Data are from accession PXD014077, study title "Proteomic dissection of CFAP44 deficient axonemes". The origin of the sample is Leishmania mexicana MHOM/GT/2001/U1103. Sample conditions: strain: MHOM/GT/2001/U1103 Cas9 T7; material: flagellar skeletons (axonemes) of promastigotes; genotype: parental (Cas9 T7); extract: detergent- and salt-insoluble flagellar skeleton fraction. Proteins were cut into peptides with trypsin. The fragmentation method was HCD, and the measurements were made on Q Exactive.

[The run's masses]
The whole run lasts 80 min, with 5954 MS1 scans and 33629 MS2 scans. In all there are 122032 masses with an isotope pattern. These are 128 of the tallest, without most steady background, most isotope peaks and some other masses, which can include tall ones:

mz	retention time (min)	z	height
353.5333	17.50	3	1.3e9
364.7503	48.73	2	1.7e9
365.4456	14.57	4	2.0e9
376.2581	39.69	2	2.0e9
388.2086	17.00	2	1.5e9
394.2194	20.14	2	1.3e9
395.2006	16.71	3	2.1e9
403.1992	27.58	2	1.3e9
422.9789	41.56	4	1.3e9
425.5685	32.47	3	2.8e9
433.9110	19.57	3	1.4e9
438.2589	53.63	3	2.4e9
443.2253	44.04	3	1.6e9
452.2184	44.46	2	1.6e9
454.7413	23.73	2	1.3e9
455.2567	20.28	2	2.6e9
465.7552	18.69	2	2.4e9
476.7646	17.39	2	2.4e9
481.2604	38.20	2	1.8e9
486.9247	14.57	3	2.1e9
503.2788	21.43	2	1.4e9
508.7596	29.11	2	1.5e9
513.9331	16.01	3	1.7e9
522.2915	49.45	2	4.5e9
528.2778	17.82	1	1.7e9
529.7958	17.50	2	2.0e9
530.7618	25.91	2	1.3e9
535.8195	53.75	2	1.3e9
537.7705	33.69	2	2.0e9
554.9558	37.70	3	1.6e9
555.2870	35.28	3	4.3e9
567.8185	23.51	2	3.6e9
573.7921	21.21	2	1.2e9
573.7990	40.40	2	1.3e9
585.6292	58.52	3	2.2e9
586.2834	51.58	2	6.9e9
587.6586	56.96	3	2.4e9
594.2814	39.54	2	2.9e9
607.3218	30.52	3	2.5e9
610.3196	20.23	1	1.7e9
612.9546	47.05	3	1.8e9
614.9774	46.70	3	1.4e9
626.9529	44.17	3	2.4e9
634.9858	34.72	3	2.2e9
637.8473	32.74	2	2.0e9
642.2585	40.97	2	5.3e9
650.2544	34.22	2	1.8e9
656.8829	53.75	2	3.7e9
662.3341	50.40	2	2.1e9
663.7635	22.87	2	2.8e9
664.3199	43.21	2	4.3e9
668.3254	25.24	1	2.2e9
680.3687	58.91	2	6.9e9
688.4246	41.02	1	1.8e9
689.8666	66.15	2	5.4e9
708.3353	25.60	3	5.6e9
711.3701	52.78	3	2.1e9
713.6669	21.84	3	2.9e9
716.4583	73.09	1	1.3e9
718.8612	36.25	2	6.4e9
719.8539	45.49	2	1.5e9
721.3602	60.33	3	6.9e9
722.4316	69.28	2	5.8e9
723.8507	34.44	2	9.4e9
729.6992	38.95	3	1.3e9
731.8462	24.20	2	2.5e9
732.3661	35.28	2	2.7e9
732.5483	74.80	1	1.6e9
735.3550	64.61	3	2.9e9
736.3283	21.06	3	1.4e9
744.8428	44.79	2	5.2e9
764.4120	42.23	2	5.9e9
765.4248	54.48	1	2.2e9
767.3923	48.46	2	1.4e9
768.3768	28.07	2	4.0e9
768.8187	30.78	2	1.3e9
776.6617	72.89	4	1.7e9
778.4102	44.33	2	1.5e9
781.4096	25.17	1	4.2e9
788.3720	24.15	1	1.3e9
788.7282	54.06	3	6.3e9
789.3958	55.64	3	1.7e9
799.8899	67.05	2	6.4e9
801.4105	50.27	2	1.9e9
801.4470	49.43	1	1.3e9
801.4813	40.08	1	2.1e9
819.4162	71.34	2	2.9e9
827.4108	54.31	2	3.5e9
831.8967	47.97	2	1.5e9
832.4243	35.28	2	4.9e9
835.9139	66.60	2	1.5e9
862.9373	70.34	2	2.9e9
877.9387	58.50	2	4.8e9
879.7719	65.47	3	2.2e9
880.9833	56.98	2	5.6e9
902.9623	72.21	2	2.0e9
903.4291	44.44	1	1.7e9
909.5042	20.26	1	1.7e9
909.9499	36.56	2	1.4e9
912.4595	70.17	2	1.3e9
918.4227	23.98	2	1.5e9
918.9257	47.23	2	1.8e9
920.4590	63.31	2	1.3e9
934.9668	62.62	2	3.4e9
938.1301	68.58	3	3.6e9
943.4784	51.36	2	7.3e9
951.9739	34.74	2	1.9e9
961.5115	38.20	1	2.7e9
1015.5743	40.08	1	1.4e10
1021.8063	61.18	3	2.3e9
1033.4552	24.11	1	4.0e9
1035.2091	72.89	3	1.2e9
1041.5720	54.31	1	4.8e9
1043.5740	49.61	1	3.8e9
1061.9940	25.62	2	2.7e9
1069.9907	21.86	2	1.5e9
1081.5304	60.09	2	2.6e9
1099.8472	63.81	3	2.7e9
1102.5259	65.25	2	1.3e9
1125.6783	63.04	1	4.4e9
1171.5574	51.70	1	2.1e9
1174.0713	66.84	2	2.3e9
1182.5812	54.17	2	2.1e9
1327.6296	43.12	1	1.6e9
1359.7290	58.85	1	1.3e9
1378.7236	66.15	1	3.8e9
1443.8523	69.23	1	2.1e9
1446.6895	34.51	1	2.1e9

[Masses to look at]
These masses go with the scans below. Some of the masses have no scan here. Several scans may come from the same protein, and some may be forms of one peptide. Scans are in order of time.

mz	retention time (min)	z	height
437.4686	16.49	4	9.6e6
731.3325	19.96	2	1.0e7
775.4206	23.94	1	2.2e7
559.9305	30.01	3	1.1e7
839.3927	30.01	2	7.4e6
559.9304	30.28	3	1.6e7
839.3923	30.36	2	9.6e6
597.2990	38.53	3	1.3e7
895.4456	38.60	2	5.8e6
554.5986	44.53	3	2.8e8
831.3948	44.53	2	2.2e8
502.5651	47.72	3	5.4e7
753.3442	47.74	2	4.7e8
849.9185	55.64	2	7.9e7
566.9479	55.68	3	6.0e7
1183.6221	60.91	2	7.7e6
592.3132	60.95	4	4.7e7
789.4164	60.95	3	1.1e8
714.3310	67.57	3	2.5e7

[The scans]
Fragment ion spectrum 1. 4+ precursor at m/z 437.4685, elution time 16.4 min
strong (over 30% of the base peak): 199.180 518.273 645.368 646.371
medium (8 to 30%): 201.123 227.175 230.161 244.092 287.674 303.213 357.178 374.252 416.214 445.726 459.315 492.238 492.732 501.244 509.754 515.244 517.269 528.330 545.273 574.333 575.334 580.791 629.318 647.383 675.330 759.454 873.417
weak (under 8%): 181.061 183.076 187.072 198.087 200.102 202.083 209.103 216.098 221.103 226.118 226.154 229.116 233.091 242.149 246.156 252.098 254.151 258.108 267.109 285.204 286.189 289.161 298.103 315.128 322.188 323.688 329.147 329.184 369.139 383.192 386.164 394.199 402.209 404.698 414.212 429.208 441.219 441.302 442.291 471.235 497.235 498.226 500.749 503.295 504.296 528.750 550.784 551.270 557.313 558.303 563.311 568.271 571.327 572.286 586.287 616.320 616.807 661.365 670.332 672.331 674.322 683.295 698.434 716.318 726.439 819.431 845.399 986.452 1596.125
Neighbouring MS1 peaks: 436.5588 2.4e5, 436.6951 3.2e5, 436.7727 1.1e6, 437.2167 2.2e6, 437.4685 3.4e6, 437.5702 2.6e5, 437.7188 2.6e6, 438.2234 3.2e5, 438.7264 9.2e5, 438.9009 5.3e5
Assignments: 303.21 is y2+ | 459.32 is y3+ | 230.16 is y3++ | 287.67 is y4++ | 402.21 is y6++ | 445.73 is y7++ | 509.75 is y8++ | 545.27 is y9++ | 580.79 is y10++ | 492.24 is y13+++ | 515.24 is b5+ | 586.29 is b6+ | 285.20 is y2-H2O+ | 286.19 is y2-NH3+ | 441.30 is y3-H2O+ | 442.29 is y3-NH3+ | 557.31 is y4-NH3+ | 873.42 is y7-NH3+ | 500.75 is y8-H2O++ | 501.24 is y8-NH3++ | 254.15 is b3-H2O+ | 383.19 is b4-NH3+ | 497.24 is b5-H2O+ | 568.27 is b6-H2O+ | 258.11 is internal-DAA | 315.13 is internal-QDA | 329.15 is internal-DAAA | 329.18 is internal-SIQ | 357.18 is internal-IQD | 386.16 is internal-QDAA
Best hit: ASIQDAAAQSNDDRKR as its M+1 isotope
Match confidence: very high
Competing matches: -
Source protein: Uncharacterized protein (LMXM_19_1160, E9AS67)

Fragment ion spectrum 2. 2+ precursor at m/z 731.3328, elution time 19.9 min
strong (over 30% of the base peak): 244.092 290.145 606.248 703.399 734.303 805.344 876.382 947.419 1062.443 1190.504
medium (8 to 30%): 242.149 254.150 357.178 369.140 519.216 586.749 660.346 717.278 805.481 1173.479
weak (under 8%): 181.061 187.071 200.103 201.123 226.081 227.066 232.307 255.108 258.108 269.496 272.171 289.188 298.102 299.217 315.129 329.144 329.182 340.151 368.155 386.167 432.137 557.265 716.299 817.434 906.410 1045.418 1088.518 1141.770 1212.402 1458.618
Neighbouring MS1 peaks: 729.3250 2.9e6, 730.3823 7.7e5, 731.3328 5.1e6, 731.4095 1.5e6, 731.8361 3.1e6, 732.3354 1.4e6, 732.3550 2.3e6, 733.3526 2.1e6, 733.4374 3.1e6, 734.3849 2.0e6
Assignments: 290.15 is y2+ | 519.22 is y4+ | 606.25 is y5+ | 734.30 is y6+ | 805.34 is y7+ | 876.38 is y8+ | 947.42 is y9+ | 1062.44 is y10+ | 1190.50 is y11+ | 716.30 is y6-H2O+ | 717.28 is y6-NH3+ | 1045.42 is y10-NH3+ | 1173.48 is y11-NH3+ | 586.75 is y11-H2O++ | 254.15 is b3-H2O+ | 187.07 is internal-DA | 200.10 is internal-AQ | 201.12 is internal-SI | 242.15 is internal-IQ | 244.09 is internal-QD | 258.11 is internal-DAA | 315.13 is internal-QDA | 329.14 is internal-DAAA | 329.18 is internal-SIQ | 357.18 is internal-IQD | 386.17 is internal-QDAA | 432.14 is internal-SNDD
Best hit: ASIQDAAAQSNDDR
Match confidence: very high
Competing matches: -
Source protein: Uncharacterized protein (LMXM_19_1160, E9AS67)

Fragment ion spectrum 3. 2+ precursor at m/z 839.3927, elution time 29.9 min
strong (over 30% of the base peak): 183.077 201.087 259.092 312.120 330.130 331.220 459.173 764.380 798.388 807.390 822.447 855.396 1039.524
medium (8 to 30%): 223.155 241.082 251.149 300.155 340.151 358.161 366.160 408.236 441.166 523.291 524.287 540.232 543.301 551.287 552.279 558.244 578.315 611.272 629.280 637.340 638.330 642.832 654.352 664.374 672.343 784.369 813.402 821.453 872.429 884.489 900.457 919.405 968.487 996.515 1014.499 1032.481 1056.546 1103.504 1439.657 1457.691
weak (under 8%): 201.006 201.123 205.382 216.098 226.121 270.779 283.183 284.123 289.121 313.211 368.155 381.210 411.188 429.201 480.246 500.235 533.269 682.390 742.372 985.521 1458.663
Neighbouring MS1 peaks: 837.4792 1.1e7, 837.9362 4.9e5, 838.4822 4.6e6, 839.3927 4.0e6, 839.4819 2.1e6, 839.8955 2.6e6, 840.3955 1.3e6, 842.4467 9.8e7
Assignments: 331.22 is y2+ | 201.09 is b2+ | 330.13 is b3+ | 459.17 is b4+ | 558.24 is b5+ | 629.28 is b6+ | 742.37 is b7+ | 813.40 is b8+ | 313.21 is y2-H2O+ | 543.30 is y4-CH4SO+ | 672.34 is y5-CH4SO+ | 872.43 is y7-CH4SO+ | 919.41 is y7-NH3+ | 1032.48 is y8-NH3+ | 1056.55 is y9-CH4SO+ | 1103.50 is y9-NH3+ | 183.08 is b2-H2O+ | 312.12 is b3-H2O+ | 441.17 is b4-H2O+ | 540.23 is b5-H2O+ | 611.27 is b6-H2O+ | 807.39 is p-CH4SO++ | 300.16 is internal-EVA | 340.15 is internal-EEV-H2O | 358.16 is internal-EEV | 429.20 is internal-AEEV
Best hit: EAEEVALAEEM[Oxidation]ERR
Match confidence: very high
Competing matches: -
Source protein: Uncharacterized protein (LMXM_19_1160, E9AS67)

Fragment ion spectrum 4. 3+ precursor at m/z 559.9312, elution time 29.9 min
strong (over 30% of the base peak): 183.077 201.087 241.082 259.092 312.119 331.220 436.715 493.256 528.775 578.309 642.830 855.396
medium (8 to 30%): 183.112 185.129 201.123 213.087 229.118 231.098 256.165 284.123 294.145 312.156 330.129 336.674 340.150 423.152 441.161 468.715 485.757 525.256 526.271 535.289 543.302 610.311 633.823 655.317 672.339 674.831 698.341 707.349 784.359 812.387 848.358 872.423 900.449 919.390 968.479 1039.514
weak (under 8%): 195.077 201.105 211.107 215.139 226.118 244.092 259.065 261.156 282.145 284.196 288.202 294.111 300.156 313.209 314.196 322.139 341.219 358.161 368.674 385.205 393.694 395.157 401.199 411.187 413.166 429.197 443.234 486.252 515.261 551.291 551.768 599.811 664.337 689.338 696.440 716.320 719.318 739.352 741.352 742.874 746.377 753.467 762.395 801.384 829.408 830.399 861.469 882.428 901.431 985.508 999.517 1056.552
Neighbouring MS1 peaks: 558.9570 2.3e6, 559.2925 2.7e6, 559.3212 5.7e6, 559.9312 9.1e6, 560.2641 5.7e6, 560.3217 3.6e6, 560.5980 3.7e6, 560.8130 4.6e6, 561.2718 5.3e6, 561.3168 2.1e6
The same neutral mass as scan 3, at another charge and at about the same time. The peaks in common include scan 3's b2+, b3+ and y2+.
Assignments: 331.22 is y2+ | 368.67 is y5++ | 468.72 is y7++ | 525.26 is y8++ | 610.31 is y10++ | 674.83 is y11++ | 739.35 is y12++ | 201.09 is b2+ | 330.13 is b3+ | 313.21 is y2-H2O+ | 314.20 is y2-NH3+ | 443.23 is y3-NH3+ | 543.30 is y4-CH4SO+ | 672.34 is y5-CH4SO+ | 719.32 is y5-NH3+ | 336.67 is y5-CH4SO++ | 801.38 is y6-CH4SO+ | 848.36 is y6-NH3+ | 872.42 is y7-CH4SO+ | 919.39 is y7-NH3+ | 436.72 is y7-CH4SO++ | 985.51 is y8-CH4SO+ | 493.26 is y8-CH4SO++ | 551.77 is y9-H2O++ | 578.31 is y10-CH4SO++ | 642.83 is y11-CH4SO++ | 707.35 is y12-CH4SO++ | 183.08 is b2-H2O+ | 312.12 is b3-H2O+ | 441.16 is b4-H2O+ | 256.17 is internal-ALA | 282.15 is internal-EVA-H2O | 284.20 is internal-VAL | 300.16 is internal-EVA | 340.15 is internal-EEV-H2O | 358.16 is internal-EEV | 429.20 is internal-AEEV
Best hit: EAEEVALAEEM[Oxidation]ERR
Match confidence: very high
Competing matches: -
Source protein: Uncharacterized protein (LMXM_19_1160, E9AS67)

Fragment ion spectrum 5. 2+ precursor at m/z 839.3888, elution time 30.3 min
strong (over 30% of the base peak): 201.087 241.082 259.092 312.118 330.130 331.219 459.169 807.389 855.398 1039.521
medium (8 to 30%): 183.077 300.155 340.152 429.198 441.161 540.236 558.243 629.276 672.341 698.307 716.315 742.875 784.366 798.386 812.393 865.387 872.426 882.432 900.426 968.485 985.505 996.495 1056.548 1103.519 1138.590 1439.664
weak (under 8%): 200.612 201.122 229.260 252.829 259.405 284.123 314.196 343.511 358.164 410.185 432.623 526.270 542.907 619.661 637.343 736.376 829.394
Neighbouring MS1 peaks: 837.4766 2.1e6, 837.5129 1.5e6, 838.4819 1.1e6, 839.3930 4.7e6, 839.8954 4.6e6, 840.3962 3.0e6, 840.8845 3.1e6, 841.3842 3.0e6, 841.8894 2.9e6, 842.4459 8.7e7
The same precursor as scan 3 and at about the same time. Recurring here: that scan's b2+, b3+, b4+, b5+, b6+ and y2+.
Assignments: 331.22 is y2+ | 865.39 is y6+ | 201.09 is b2+ | 330.13 is b3+ | 459.17 is b4+ | 558.24 is b5+ | 629.28 is b6+ | 314.20 is y2-NH3+ | 672.34 is y5-CH4SO+ | 872.43 is y7-CH4SO+ | 985.51 is y8-CH4SO+ | 1056.55 is y9-CH4SO+ | 1103.52 is y9-NH3+ | 183.08 is b2-H2O+ | 312.12 is b3-H2O+ | 441.16 is b4-H2O+ | 540.24 is b5-H2O+ | 1439.66 is b13-CH4SO+ | 807.39 is p-CH4SO++ | 300.16 is internal-EVA | 429.20 is internal-AEEV
Best hit: EAEEVALAEEM[Oxidation]ERR
Match confidence: very high
Competing matches: -
Source protein: Uncharacterized protein (LMXM_19_1160, E9AS67)

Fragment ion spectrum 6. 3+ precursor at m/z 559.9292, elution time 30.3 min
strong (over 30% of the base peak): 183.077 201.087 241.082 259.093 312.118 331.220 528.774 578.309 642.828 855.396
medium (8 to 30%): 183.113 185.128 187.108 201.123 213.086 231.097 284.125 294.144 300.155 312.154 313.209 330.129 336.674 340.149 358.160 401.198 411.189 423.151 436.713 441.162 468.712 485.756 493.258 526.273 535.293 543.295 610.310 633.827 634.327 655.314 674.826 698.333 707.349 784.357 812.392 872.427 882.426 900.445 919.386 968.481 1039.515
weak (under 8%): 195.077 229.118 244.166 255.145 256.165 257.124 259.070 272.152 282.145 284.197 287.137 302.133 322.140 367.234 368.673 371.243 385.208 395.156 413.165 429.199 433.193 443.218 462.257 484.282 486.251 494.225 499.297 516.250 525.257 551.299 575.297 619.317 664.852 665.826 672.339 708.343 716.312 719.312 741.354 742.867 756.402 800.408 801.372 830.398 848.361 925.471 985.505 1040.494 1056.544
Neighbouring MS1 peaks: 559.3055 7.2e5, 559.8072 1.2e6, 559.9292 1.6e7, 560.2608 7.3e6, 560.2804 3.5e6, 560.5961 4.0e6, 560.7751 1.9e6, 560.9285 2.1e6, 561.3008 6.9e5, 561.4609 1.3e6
The same neutral mass as scan 5, in a different charge state and at about the same time. Shared peaks include scan 5's b2+, b3+ and y2+.
Assignments: 331.22 is y2+ | 368.67 is y5++ | 433.19 is y6++ | 468.71 is y7++ | 525.26 is y8++ | 610.31 is y10++ | 674.83 is y11++ | 201.09 is b2+ | 330.13 is b3+ | 313.21 is y2-H2O+ | 543.30 is y4-CH4SO+ | 672.34 is y5-CH4SO+ | 719.31 is y5-NH3+ | 336.67 is y5-CH4SO++ | 848.36 is y6-NH3+ | 401.20 is y6-CH4SO++ | 919.39 is y7-NH3+ | 436.71 is y7-CH4SO++ | 985.51 is y8-CH4SO+ | 493.26 is y8-CH4SO++ | 516.25 is y8-H2O++ | 1056.54 is y9-CH4SO+ | 578.31 is y10-CH4SO++ | 642.83 is y11-CH4SO++ | 665.83 is y11-H2O++ | 183.08 is b2-H2O+ | 312.12 is b3-H2O+ | 441.16 is b4-H2O+ | 302.13 is a3+ | 256.17 is internal-ALA | 282.15 is internal-EVA-H2O | 284.20 is internal-VAL | 300.16 is internal-EVA | 340.15 is internal-EEV-H2O | 358.16 is internal-EEV | 385.21 is internal-ALAE | 429.20 is internal-AEEV
Best hit: EAEEVALAEEM[Oxidation]ERR
Match confidence: very high
Competing matches: -
Source protein: Uncharacterized protein (LMXM_19_1160, E9AS67)

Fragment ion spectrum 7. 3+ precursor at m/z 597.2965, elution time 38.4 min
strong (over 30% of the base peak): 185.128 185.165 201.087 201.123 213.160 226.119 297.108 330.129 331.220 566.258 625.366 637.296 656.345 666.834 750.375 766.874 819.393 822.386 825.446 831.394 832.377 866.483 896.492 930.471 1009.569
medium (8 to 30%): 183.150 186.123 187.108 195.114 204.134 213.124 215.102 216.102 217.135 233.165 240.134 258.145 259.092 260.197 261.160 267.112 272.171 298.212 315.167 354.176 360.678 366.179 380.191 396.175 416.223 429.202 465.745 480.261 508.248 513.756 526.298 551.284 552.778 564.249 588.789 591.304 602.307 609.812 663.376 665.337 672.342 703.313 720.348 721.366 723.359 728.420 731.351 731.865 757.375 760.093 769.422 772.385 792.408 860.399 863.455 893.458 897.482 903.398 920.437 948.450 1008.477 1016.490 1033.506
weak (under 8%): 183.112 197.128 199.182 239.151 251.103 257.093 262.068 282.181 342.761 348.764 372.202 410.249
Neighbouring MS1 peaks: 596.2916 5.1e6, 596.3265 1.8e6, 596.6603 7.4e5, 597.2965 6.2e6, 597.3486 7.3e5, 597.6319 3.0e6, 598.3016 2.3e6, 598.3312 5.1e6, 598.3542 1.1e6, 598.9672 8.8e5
Assignments: 331.22 is y2+ | 591.30 is y4+ | 720.35 is y5+ | 360.68 is y5++ | 1033.51 is y8+ | 552.78 is y9++ | 602.31 is y10++ | 666.83 is y11++ | 731.35 is y12++ | 766.87 is y13++ | 831.39 is y14++ | 258.15 is b2+ | 757.38 is b7+ | 703.31 is y5-NH3+ | 903.40 is y7-NH3+ | 1016.49 is y8-NH3+ | 508.25 is y8-H2O++ | 822.39 is y14-H2O++ | 240.13 is b2-H2O+ | 330.13 is internal-EAE | 429.20 is internal-AEEV
Best hit: KEAEEVALAEEMERR
Match confidence: very high
Competing matches: -
Source protein: Uncharacterized protein (LMXM_19_1160, E9AS67)
Probable second peptide in the scan: AILAAEVHELK/2 at m/z 597.35, with 185.13 is b2+ | 260.20 is y2+ | 298.21 is b3+ | 526.30 is y4+ | 625.37 is y5+ | 825.45 is y7+ | 1009.57 is y9+

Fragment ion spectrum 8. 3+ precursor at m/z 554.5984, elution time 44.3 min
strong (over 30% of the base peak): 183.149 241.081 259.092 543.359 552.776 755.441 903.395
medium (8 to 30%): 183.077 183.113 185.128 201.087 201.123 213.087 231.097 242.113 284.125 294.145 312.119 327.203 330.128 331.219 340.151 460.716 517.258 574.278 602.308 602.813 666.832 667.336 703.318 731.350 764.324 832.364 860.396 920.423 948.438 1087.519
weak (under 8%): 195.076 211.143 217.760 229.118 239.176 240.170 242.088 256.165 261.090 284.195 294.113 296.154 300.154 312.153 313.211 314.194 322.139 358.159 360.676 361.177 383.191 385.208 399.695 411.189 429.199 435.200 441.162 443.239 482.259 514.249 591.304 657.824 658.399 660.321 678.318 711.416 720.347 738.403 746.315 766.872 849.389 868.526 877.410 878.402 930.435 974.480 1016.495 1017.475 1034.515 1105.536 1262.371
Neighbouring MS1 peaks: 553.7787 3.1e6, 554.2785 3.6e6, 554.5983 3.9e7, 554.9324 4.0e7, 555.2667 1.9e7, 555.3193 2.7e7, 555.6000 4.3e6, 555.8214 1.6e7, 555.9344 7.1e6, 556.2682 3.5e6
Against scan 5, this peptide measures about 15.99 Da lighter. Shared peaks include that scan's b2+, b3+ and y2+. Shifted by that mass: that scan's y6+ to 849.39.
Assignments: 331.22 is y2+ | 591.30 is y4+ | 296.15 is y4++ | 720.35 is y5+ | 360.68 is y5++ | 849.39 is y6+ | 920.42 is y7+ | 460.72 is y7++ | 517.26 is y8++ | 552.78 is y9++ | 602.31 is y10++ | 666.83 is y11++ | 731.35 is y12++ | 766.87 is y13++ | 201.09 is b2+ | 330.13 is b3+ | 313.21 is y2-H2O+ | 314.19 is y2-NH3+ | 443.24 is y3-NH3+ | 574.28 is y4-NH3+ | 703.32 is y5-NH3+ | 832.36 is y6-NH3+ | 903.40 is y7-NH3+ | 1087.52 is y9-NH3+ | 657.82 is y11-H2O++ | 183.08 is b2-H2O+ | 312.12 is b3-H2O+ | 441.16 is b4-H2O+ | 256.17 is internal-ALA | 284.20 is internal-VAL | 300.15 is internal-EVA | 340.15 is internal-EEV-H2O | 358.16 is internal-EEV | 385.21 is internal-ALAE | 429.20 is internal-AEEV | 602.81 is y10++ M+1 | 667.34 is y11++ M+1
Best hit: EAEEVALAEEMERR
Match confidence: very high
Competing matches: -
Source protein: Uncharacterized protein (LMXM_19_1160, E9AS67)
Probable second peptide in the scan: SGPIPDAVVVR/2 at m/z 555.32, with 242.11 is b3+ | 543.36 is y5+ | 755.44 is y7+ | 868.53 is y8+

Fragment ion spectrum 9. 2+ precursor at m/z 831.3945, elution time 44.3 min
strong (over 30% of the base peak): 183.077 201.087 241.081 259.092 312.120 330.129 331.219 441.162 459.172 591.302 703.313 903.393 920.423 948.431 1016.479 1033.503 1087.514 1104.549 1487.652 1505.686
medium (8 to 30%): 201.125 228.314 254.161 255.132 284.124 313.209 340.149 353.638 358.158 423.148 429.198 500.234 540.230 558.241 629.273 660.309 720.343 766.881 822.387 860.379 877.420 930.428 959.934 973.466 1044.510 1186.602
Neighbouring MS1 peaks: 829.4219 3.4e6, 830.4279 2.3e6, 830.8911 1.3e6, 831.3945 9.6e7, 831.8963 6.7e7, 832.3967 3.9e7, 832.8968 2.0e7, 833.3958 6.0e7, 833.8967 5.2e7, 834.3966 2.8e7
The same neutral mass as scan 8, at another charge and at about the same time. The peaks in common include scan 8's b2+, b3+, y2+, y4+, y5+, y7+ and y13++.
Assignments: 331.22 is y2+ | 591.30 is y4+ | 720.34 is y5+ | 920.42 is y7+ | 1033.50 is y8+ | 1104.55 is y9+ | 766.88 is y13++ | 201.09 is b2+ | 330.13 is b3+ | 459.17 is b4+ | 558.24 is b5+ | 629.27 is b6+ | 1487.65 is b13+ | 313.21 is y2-H2O+ | 703.31 is y5-NH3+ | 903.39 is y7-NH3+ | 1016.48 is y8-NH3+ | 1087.51 is y9-NH3+ | 1186.60 is y10-NH3+ | 183.08 is b2-H2O+ | 312.12 is b3-H2O+ | 441.16 is b4-H2O+ | 540.23 is b5-H2O+ | 822.39 is p-H2O++ | 241.08 is internal-EE-H2O | 259.09 is internal-EE | 340.15 is internal-EEV-H2O | 358.16 is internal-EEV | 429.20 is internal-AEEV
Best hit: EAEEVALAEEMERR
Match confidence: very high
Competing matches: -
Source protein: Uncharacterized protein (LMXM_19_1160, E9AS67)

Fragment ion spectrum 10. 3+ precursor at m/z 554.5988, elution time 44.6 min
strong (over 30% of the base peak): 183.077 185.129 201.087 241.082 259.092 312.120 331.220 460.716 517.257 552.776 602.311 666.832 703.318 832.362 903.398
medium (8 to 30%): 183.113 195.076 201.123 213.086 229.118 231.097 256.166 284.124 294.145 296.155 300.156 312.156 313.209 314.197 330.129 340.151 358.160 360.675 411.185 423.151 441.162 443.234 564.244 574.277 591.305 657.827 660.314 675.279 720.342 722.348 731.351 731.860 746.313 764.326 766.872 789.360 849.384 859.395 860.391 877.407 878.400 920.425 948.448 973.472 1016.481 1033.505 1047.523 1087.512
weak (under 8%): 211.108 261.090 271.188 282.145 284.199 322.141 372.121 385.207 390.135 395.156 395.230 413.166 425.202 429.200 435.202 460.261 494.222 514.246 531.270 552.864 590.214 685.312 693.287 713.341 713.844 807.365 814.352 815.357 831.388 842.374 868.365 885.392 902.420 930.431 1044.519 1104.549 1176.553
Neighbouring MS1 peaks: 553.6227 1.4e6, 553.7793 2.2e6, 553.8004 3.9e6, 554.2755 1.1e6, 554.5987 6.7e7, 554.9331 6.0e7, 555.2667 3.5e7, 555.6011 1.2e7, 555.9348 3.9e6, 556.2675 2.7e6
Same neutral mass as scan 9, at another charge and at about the same time. Recurring here: scan 9's b3+, y2+, y4+, y5+, y7+, y8+, y9+ and y13++.
Assignments: 331.22 is y2+ | 460.26 is y3+ | 591.31 is y4+ | 296.16 is y4++ | 720.34 is y5+ | 360.68 is y5++ | 849.38 is y6+ | 425.20 is y6++ | 920.43 is y7+ | 460.72 is y7++ | 1033.51 is y8+ | 517.26 is y8++ | 1104.55 is y9+ | 552.78 is y9++ | 602.31 is y10++ | 666.83 is y11++ | 731.35 is y12++ | 766.87 is y13++ | 201.09 is b2+ | 330.13 is b3+ | 313.21 is y2-H2O+ | 314.20 is y2-NH3+ | 443.23 is y3-NH3+ | 574.28 is y4-NH3+ | 703.32 is y5-NH3+ | 832.36 is y6-NH3+ | 902.42 is y7-H2O+ | 903.40 is y7-NH3+ | 1016.48 is y8-NH3+ | 1087.51 is y9-NH3+ | 657.83 is y11-H2O++ | 722.35 is y12-H2O++ | 183.08 is b2-H2O+ | 312.12 is b3-H2O+ | 441.16 is b4-H2O+ | 831.39 is p++ | 185.13 is internal-AL | 201.12 is internal-EV-CO | 211.11 is internal-EV-H2O | 229.12 is internal-EV | 231.10 is internal-EE-CO | 241.08 is internal-EE-H2O | 256.17 is internal-ALA | 259.09 is internal-EE | 261.09 is internal-EM | 282.15 is internal-EVA-H2O | 284.20 is internal-VAL | 300.16 is internal-EVA | 340.15 is internal-EEV-H2O | 358.16 is internal-EEV | 372.12 is internal-EEM-H2O | 385.21 is internal-ALAE | 390.14 is internal-EEM | 429.20 is internal-AEEV
Best hit: EAEEVALAEEMERR
Match confidence: very high
Competing matches: -
Source protein: Uncharacterized protein (LMXM_19_1160, E9AS67)

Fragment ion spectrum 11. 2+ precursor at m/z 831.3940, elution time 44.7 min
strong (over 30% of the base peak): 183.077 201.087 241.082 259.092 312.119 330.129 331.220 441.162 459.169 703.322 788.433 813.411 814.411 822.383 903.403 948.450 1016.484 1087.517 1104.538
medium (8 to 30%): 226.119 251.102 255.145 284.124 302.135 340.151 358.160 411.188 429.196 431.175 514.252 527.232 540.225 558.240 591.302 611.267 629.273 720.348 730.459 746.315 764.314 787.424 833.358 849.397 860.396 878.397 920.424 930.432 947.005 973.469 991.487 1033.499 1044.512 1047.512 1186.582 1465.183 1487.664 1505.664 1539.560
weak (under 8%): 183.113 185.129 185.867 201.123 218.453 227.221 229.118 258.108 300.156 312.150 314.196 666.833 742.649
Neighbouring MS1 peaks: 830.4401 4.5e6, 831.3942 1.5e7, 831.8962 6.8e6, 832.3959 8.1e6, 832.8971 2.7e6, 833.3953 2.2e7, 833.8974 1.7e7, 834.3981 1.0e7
Same neutral mass as scan 8, at another charge and at about the same time. The peaks in common include that scan's b2+, b3+, y2+, y4+, y5+, y6+, y7+ and y11++.
Assignments: 331.22 is y2+ | 591.30 is y4+ | 720.35 is y5+ | 849.40 is y6+ | 920.42 is y7+ | 1033.50 is y8+ | 1104.54 is y9+ | 666.83 is y11++ | 201.09 is b2+ | 330.13 is b3+ | 459.17 is b4+ | 558.24 is b5+ | 629.27 is b6+ | 813.41 is b8+ | 1487.66 is b13+ | 314.20 is y2-NH3+ | 703.32 is y5-NH3+ | 903.40 is y7-NH3+ | 1016.48 is y8-NH3+ | 1087.52 is y9-NH3+ | 1186.58 is y10-NH3+ | 183.08 is b2-H2O+ | 312.12 is b3-H2O+ | 441.16 is b4-H2O+ | 540.23 is b5-H2O+ | 611.27 is b6-H2O+ | 302.14 is a3+ | 431.18 is a4+ | 822.38 is p-H2O++ | 185.13 is internal-AL | 201.12 is internal-EV-CO | 229.12 is internal-EV | 241.08 is internal-EE-H2O | 259.09 is internal-EE | 300.16 is internal-EVA | 340.15 is internal-EEV-H2O | 358.16 is internal-EEV | 429.20 is internal-AEEV
Best hit: EAEEVALAEEMERR
Match confidence: very high
Competing matches: -
Source protein: Uncharacterized protein (LMXM_19_1160, E9AS67)

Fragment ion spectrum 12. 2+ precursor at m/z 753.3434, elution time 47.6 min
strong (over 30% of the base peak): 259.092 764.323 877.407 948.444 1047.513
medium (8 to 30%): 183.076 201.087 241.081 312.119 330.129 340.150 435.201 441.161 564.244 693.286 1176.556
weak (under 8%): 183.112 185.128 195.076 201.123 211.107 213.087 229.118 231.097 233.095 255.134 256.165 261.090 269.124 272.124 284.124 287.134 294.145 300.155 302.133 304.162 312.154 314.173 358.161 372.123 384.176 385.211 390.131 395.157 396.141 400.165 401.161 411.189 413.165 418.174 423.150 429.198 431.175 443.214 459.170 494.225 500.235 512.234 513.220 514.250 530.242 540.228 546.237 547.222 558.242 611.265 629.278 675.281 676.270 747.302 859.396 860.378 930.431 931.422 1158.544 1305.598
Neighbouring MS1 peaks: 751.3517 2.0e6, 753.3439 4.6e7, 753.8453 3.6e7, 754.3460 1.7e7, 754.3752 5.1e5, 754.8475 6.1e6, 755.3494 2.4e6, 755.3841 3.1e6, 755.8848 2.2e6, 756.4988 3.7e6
Against scan 8, this peptide measures about 156.10 Da lighter. Recurring here: that scan's b2+ and b3+. Moved by the same mass: scan 8's y4+ to 435.20 (y3+ here), y5+ to 564.24 (y4+ here), y6+ to 693.29 (y5+ here), y7+ to 764.32 (y6+ here).
Assignments: 304.16 is y2+ | 435.20 is y3+ | 564.24 is y4+ | 693.29 is y5+ | 764.32 is y6+ | 877.41 is y7+ | 948.44 is y8+ | 1047.51 is y9+ | 1176.56 is y10+ | 1305.60 is y11+ | 201.09 is b2+ | 330.13 is b3+ | 459.17 is b4+ | 558.24 is b5+ | 629.28 is b6+ | 287.13 is y2-NH3+ | 418.17 is y3-NH3+ | 546.24 is y4-H2O+ | 547.22 is y4-NH3+ | 675.28 is y5-H2O+ | 747.30 is y6-NH3+ | 859.40 is y7-H2O+ | 860.38 is y7-NH3+ | 930.43 is y8-H2O+ | 931.42 is y8-NH3+ | 1158.54 is y10-H2O+ | 183.08 is b2-H2O+ | 312.12 is b3-H2O+ | 441.16 is b4-H2O+ | 540.23 is b5-H2O+ | 611.27 is b6-H2O+ | 302.13 is a3+ | 431.18 is a4+ | 530.24 is a5+ | 185.13 is internal-AL | 201.12 is internal-EV-CO | 211.11 is internal-EV-H2O | 229.12 is internal-EV | 231.10 is internal-EE-CO | 233.10 is internal-EM-CO | 241.08 is internal-EE-H2O | 256.17 is internal-ALA | 259.09 is internal-EE | 261.09 is internal-EM | 300.16 is internal-EVA | 314.17 is internal-LAE | 340.15 is internal-EEV-H2O | 358.16 is internal-EEV | 372.12 is internal-EEM-H2O | 390.13 is internal-EEM | 429.20 is internal-AEEV | 443.21 is internal-LAEE
Best hit: EAEEVALAEEMER
Match confidence: very high
Competing matches: -
Source protein: Uncharacterized protein (LMXM_19_1160, E9AS67)

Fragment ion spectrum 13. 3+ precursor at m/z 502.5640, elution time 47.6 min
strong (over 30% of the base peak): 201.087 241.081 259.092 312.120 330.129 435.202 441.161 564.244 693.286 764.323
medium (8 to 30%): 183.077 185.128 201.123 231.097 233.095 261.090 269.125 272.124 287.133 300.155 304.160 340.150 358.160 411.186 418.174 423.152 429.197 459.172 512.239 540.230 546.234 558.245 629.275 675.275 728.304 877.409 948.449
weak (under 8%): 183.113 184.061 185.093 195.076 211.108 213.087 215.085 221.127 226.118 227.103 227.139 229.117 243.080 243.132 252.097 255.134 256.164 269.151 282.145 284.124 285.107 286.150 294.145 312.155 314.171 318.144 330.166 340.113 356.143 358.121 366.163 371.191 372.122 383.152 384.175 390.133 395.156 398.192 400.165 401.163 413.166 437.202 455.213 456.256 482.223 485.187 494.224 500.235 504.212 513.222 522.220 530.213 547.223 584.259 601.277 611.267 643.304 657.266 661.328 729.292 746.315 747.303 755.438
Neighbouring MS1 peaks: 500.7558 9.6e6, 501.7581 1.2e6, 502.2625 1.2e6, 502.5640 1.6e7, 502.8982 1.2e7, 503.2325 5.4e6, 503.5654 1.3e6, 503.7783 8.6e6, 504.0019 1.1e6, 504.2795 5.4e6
The same neutral mass as scan 12, at another charge and at about the same time. Recurring here: scan 12's b6+, y2+, y3+, y4+, y5+, y6+, y7+ and y8+.
Assignments: 304.16 is y2+ | 435.20 is y3+ | 564.24 is y4+ | 693.29 is y5+ | 764.32 is y6+ | 877.41 is y7+ | 948.45 is y8+ | 201.09 is b2+ | 330.13 is b3+ | 459.17 is b4+ | 558.25 is b5+ | 629.28 is b6+ | 286.15 is y2-H2O+ | 287.13 is y2-NH3+ | 418.17 is y3-NH3+ | 546.23 is y4-H2O+ | 547.22 is y4-NH3+ | 675.28 is y5-H2O+ | 746.32 is y6-H2O+ | 747.30 is y6-NH3+ | 183.08 is b2-H2O+ | 312.12 is b3-H2O+ | 441.16 is b4-H2O+ | 540.23 is b5-H2O+ | 611.27 is b6-H2O+ | 185.13 is internal-AL | 201.12 is internal-EV-CO | 211.11 is internal-EV-H2O | 229.12 is internal-EV | 231.10 is internal-EE-CO | 233.10 is internal-EM-CO | 241.08 is internal-EE-H2O | 243.08 is internal-EM-H2O | 256.16 is internal-ALA | 259.09 is internal-EE | 261.09 is internal-EM | 282.15 is internal-EVA-H2O | 300.16 is internal-EVA | 314.17 is internal-LAE | 340.15 is internal-EEV-H2O | 358.16 is internal-EEV | 372.12 is internal-EEM-H2O | 390.13 is internal-EEM | 429.20 is internal-AEEV
Best hit: EAEEVALAEEMER
Match confidence: very high
Competing matches: -
Source protein: Uncharacterized protein (LMXM_19_1160, E9AS67)

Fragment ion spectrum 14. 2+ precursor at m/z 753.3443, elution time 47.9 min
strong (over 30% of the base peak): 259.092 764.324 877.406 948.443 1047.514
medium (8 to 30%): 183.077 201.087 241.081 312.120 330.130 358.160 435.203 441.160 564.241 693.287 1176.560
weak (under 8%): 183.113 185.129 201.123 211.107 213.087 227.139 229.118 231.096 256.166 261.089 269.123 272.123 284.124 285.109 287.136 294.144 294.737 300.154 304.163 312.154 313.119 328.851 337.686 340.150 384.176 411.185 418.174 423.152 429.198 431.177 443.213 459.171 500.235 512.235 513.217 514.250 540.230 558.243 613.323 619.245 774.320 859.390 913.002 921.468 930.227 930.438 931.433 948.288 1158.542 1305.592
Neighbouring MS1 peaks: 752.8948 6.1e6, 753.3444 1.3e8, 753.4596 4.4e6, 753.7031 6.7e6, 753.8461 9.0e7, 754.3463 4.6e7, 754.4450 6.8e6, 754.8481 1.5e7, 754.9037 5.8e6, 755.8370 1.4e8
Same precursor as scan 12 and at about the same time. The peaks in common include that scan's y4+, y5+, y6+, y7+, y8+, y9+, y10+ and y11+.
Assignments: 304.16 is y2+ | 435.20 is y3+ | 564.24 is y4+ | 693.29 is y5+ | 764.32 is y6+ | 877.41 is y7+ | 948.44 is y8+ | 1047.51 is y9+ | 1176.56 is y10+ | 1305.59 is y11+ | 201.09 is b2+ | 330.13 is b3+ | 459.17 is b4+ | 558.24 is b5+ | 287.14 is y2-NH3+ | 418.17 is y3-NH3+ | 859.39 is y7-H2O+ | 930.44 is y8-H2O+ | 1158.54 is y10-H2O+ | 183.08 is b2-H2O+ | 312.12 is b3-H2O+ | 441.16 is b4-H2O+ | 540.23 is b5-H2O+ | 431.18 is a4+ | 185.13 is internal-AL | 201.12 is internal-EV-CO | 211.11 is internal-EV-H2O | 229.12 is internal-EV | 231.10 is internal-EE-CO | 241.08 is internal-EE-H2O | 256.17 is internal-ALA | 259.09 is internal-EE | 261.09 is internal-EM | 300.15 is internal-EVA | 340.15 is internal-EEV-H2O | 358.16 is internal-EEV | 429.20 is internal-AEEV | 443.21 is internal-LAEE
Best hit: EAEEVALAEEMER
Match confidence: very high
Competing matches: -
Source protein: Uncharacterized protein (LMXM_19_1160, E9AS67)

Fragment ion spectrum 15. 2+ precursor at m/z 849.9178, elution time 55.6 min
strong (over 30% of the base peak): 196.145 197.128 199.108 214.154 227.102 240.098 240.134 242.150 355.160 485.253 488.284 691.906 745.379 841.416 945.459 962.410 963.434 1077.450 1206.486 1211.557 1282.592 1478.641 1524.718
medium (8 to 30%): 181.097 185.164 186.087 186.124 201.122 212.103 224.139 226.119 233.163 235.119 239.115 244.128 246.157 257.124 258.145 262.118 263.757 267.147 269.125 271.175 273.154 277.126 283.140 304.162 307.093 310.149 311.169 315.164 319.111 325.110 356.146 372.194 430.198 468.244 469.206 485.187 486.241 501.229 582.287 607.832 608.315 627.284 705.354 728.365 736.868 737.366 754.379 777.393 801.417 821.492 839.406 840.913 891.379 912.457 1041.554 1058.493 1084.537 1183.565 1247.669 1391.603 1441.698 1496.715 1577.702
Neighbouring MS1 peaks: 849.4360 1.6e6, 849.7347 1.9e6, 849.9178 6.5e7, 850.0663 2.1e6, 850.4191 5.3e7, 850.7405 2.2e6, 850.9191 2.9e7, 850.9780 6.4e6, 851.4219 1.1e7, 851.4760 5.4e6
Assignments: 304.16 is y2+ | 488.28 is y4+ | 745.38 is y6+ | 945.46 is y8+ | 607.83 is y10++ | 736.87 is y12++ | 227.10 is b2+ | 356.15 is b3+ | 485.19 is b4+ | 754.38 is b6+ | 1211.56 is b10+ | 1282.59 is b11+ | 1524.72 is b13+ | 728.37 is y6-NH3+ | 1084.54 is y9-NH3+ | 199.11 is a2+ | 1183.57 is a10+ | 1496.72 is a13+ | 840.91 is p-H2O++ | 841.42 is p-NH3++ | 737.37 is y12++ M+1
Best hit: PEEELRAEQEAIER
Match confidence: very high
Competing matches: -
Source protein: Uncharacterized protein (LMXM_19_1160, E9AS67)

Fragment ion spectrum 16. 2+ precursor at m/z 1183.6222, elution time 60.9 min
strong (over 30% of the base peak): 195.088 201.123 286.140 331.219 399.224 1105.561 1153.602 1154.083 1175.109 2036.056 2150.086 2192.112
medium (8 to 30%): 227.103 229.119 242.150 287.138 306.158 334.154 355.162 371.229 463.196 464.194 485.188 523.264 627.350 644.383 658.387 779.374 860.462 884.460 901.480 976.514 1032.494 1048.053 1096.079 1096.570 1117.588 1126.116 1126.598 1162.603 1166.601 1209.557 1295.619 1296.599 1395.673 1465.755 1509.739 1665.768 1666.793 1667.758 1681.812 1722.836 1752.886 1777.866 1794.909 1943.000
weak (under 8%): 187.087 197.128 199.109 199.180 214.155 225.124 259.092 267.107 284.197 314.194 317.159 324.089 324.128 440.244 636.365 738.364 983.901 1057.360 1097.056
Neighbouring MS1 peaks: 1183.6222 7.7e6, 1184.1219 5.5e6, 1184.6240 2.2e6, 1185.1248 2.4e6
Assignments: 331.22 is y2+ | 644.38 is y5+ | 901.48 is y7+ | 1126.12 is y19++ | 229.12 is b2+ | 286.14 is b3+ | 399.22 is b4+ | 1465.76 is b13+ | 1722.84 is b15+ | 2036.06 is b18+ | 2192.11 is b19+ | 1096.57 is b19++ | 314.19 is y2-NH3+ | 627.35 is y5-NH3+ | 884.46 is y7-NH3+ | 1117.59 is y19-NH3++ | 201.12 is a2+ | 371.23 is a4+ | 1175.11 is p-NH3++ | 284.20 is internal-LGL | 485.19 is internal-PEEE
Best hit: DLGLIPEEELRAEQEAIERR
Match confidence: high
Competing matches: -
Source protein: Uncharacterized protein (LMXM_19_1160, E9AS67)

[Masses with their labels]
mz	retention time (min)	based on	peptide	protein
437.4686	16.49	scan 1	ASIQDAAAQSNDDRKR as its M+1 isotope	Uncharacterized protein (E9AS67)
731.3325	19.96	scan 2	ASIQDAAAQSNDDR	Uncharacterized protein (E9AS67)
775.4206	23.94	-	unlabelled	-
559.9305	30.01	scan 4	EAEEVALAEEM[Oxidation]ERR	Uncharacterized protein (E9AS67)
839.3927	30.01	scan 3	EAEEVALAEEM[Oxidation]ERR	Uncharacterized protein (E9AS67)
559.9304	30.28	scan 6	EAEEVALAEEM[Oxidation]ERR	Uncharacterized protein (E9AS67)
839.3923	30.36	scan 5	EAEEVALAEEM[Oxidation]ERR	Uncharacterized protein (E9AS67)
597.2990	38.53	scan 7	KEAEEVALAEEMERR	Uncharacterized protein (E9AS67)
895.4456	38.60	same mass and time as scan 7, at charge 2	KEAEEVALAEEMERR	Uncharacterized protein (E9AS67)
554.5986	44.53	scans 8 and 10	EAEEVALAEEMERR	Uncharacterized protein (E9AS67)
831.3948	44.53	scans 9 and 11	EAEEVALAEEMERR	Uncharacterized protein (E9AS67)
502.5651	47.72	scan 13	EAEEVALAEEMER	Uncharacterized protein (E9AS67)
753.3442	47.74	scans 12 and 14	EAEEVALAEEMER	Uncharacterized protein (E9AS67)
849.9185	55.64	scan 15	PEEELRAEQEAIER	Uncharacterized protein (E9AS67)
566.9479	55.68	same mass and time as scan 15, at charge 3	PEEELRAEQEAIER	Uncharacterized protein (E9AS67)
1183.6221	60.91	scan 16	DLGLIPEEELRAEQEAIERR	Uncharacterized protein (E9AS67)
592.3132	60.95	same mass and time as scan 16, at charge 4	DLGLIPEEELRAEQEAIERR	Uncharacterized protein (E9AS67)
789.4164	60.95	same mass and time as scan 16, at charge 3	DLGLIPEEELRAEQEAIERR	Uncharacterized protein (E9AS67)
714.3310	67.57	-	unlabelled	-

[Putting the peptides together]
- Scans 1, 2, 3, 4, 5, 6, 7, 8, 9, 10, 11, 12, 13, 14, 15 and 16: 7 peptides of Uncharacterized protein (LMXM_19_1160, E9AS67). These scans cover residues 60-79, 94-108 and 122-137 of its 369 residues.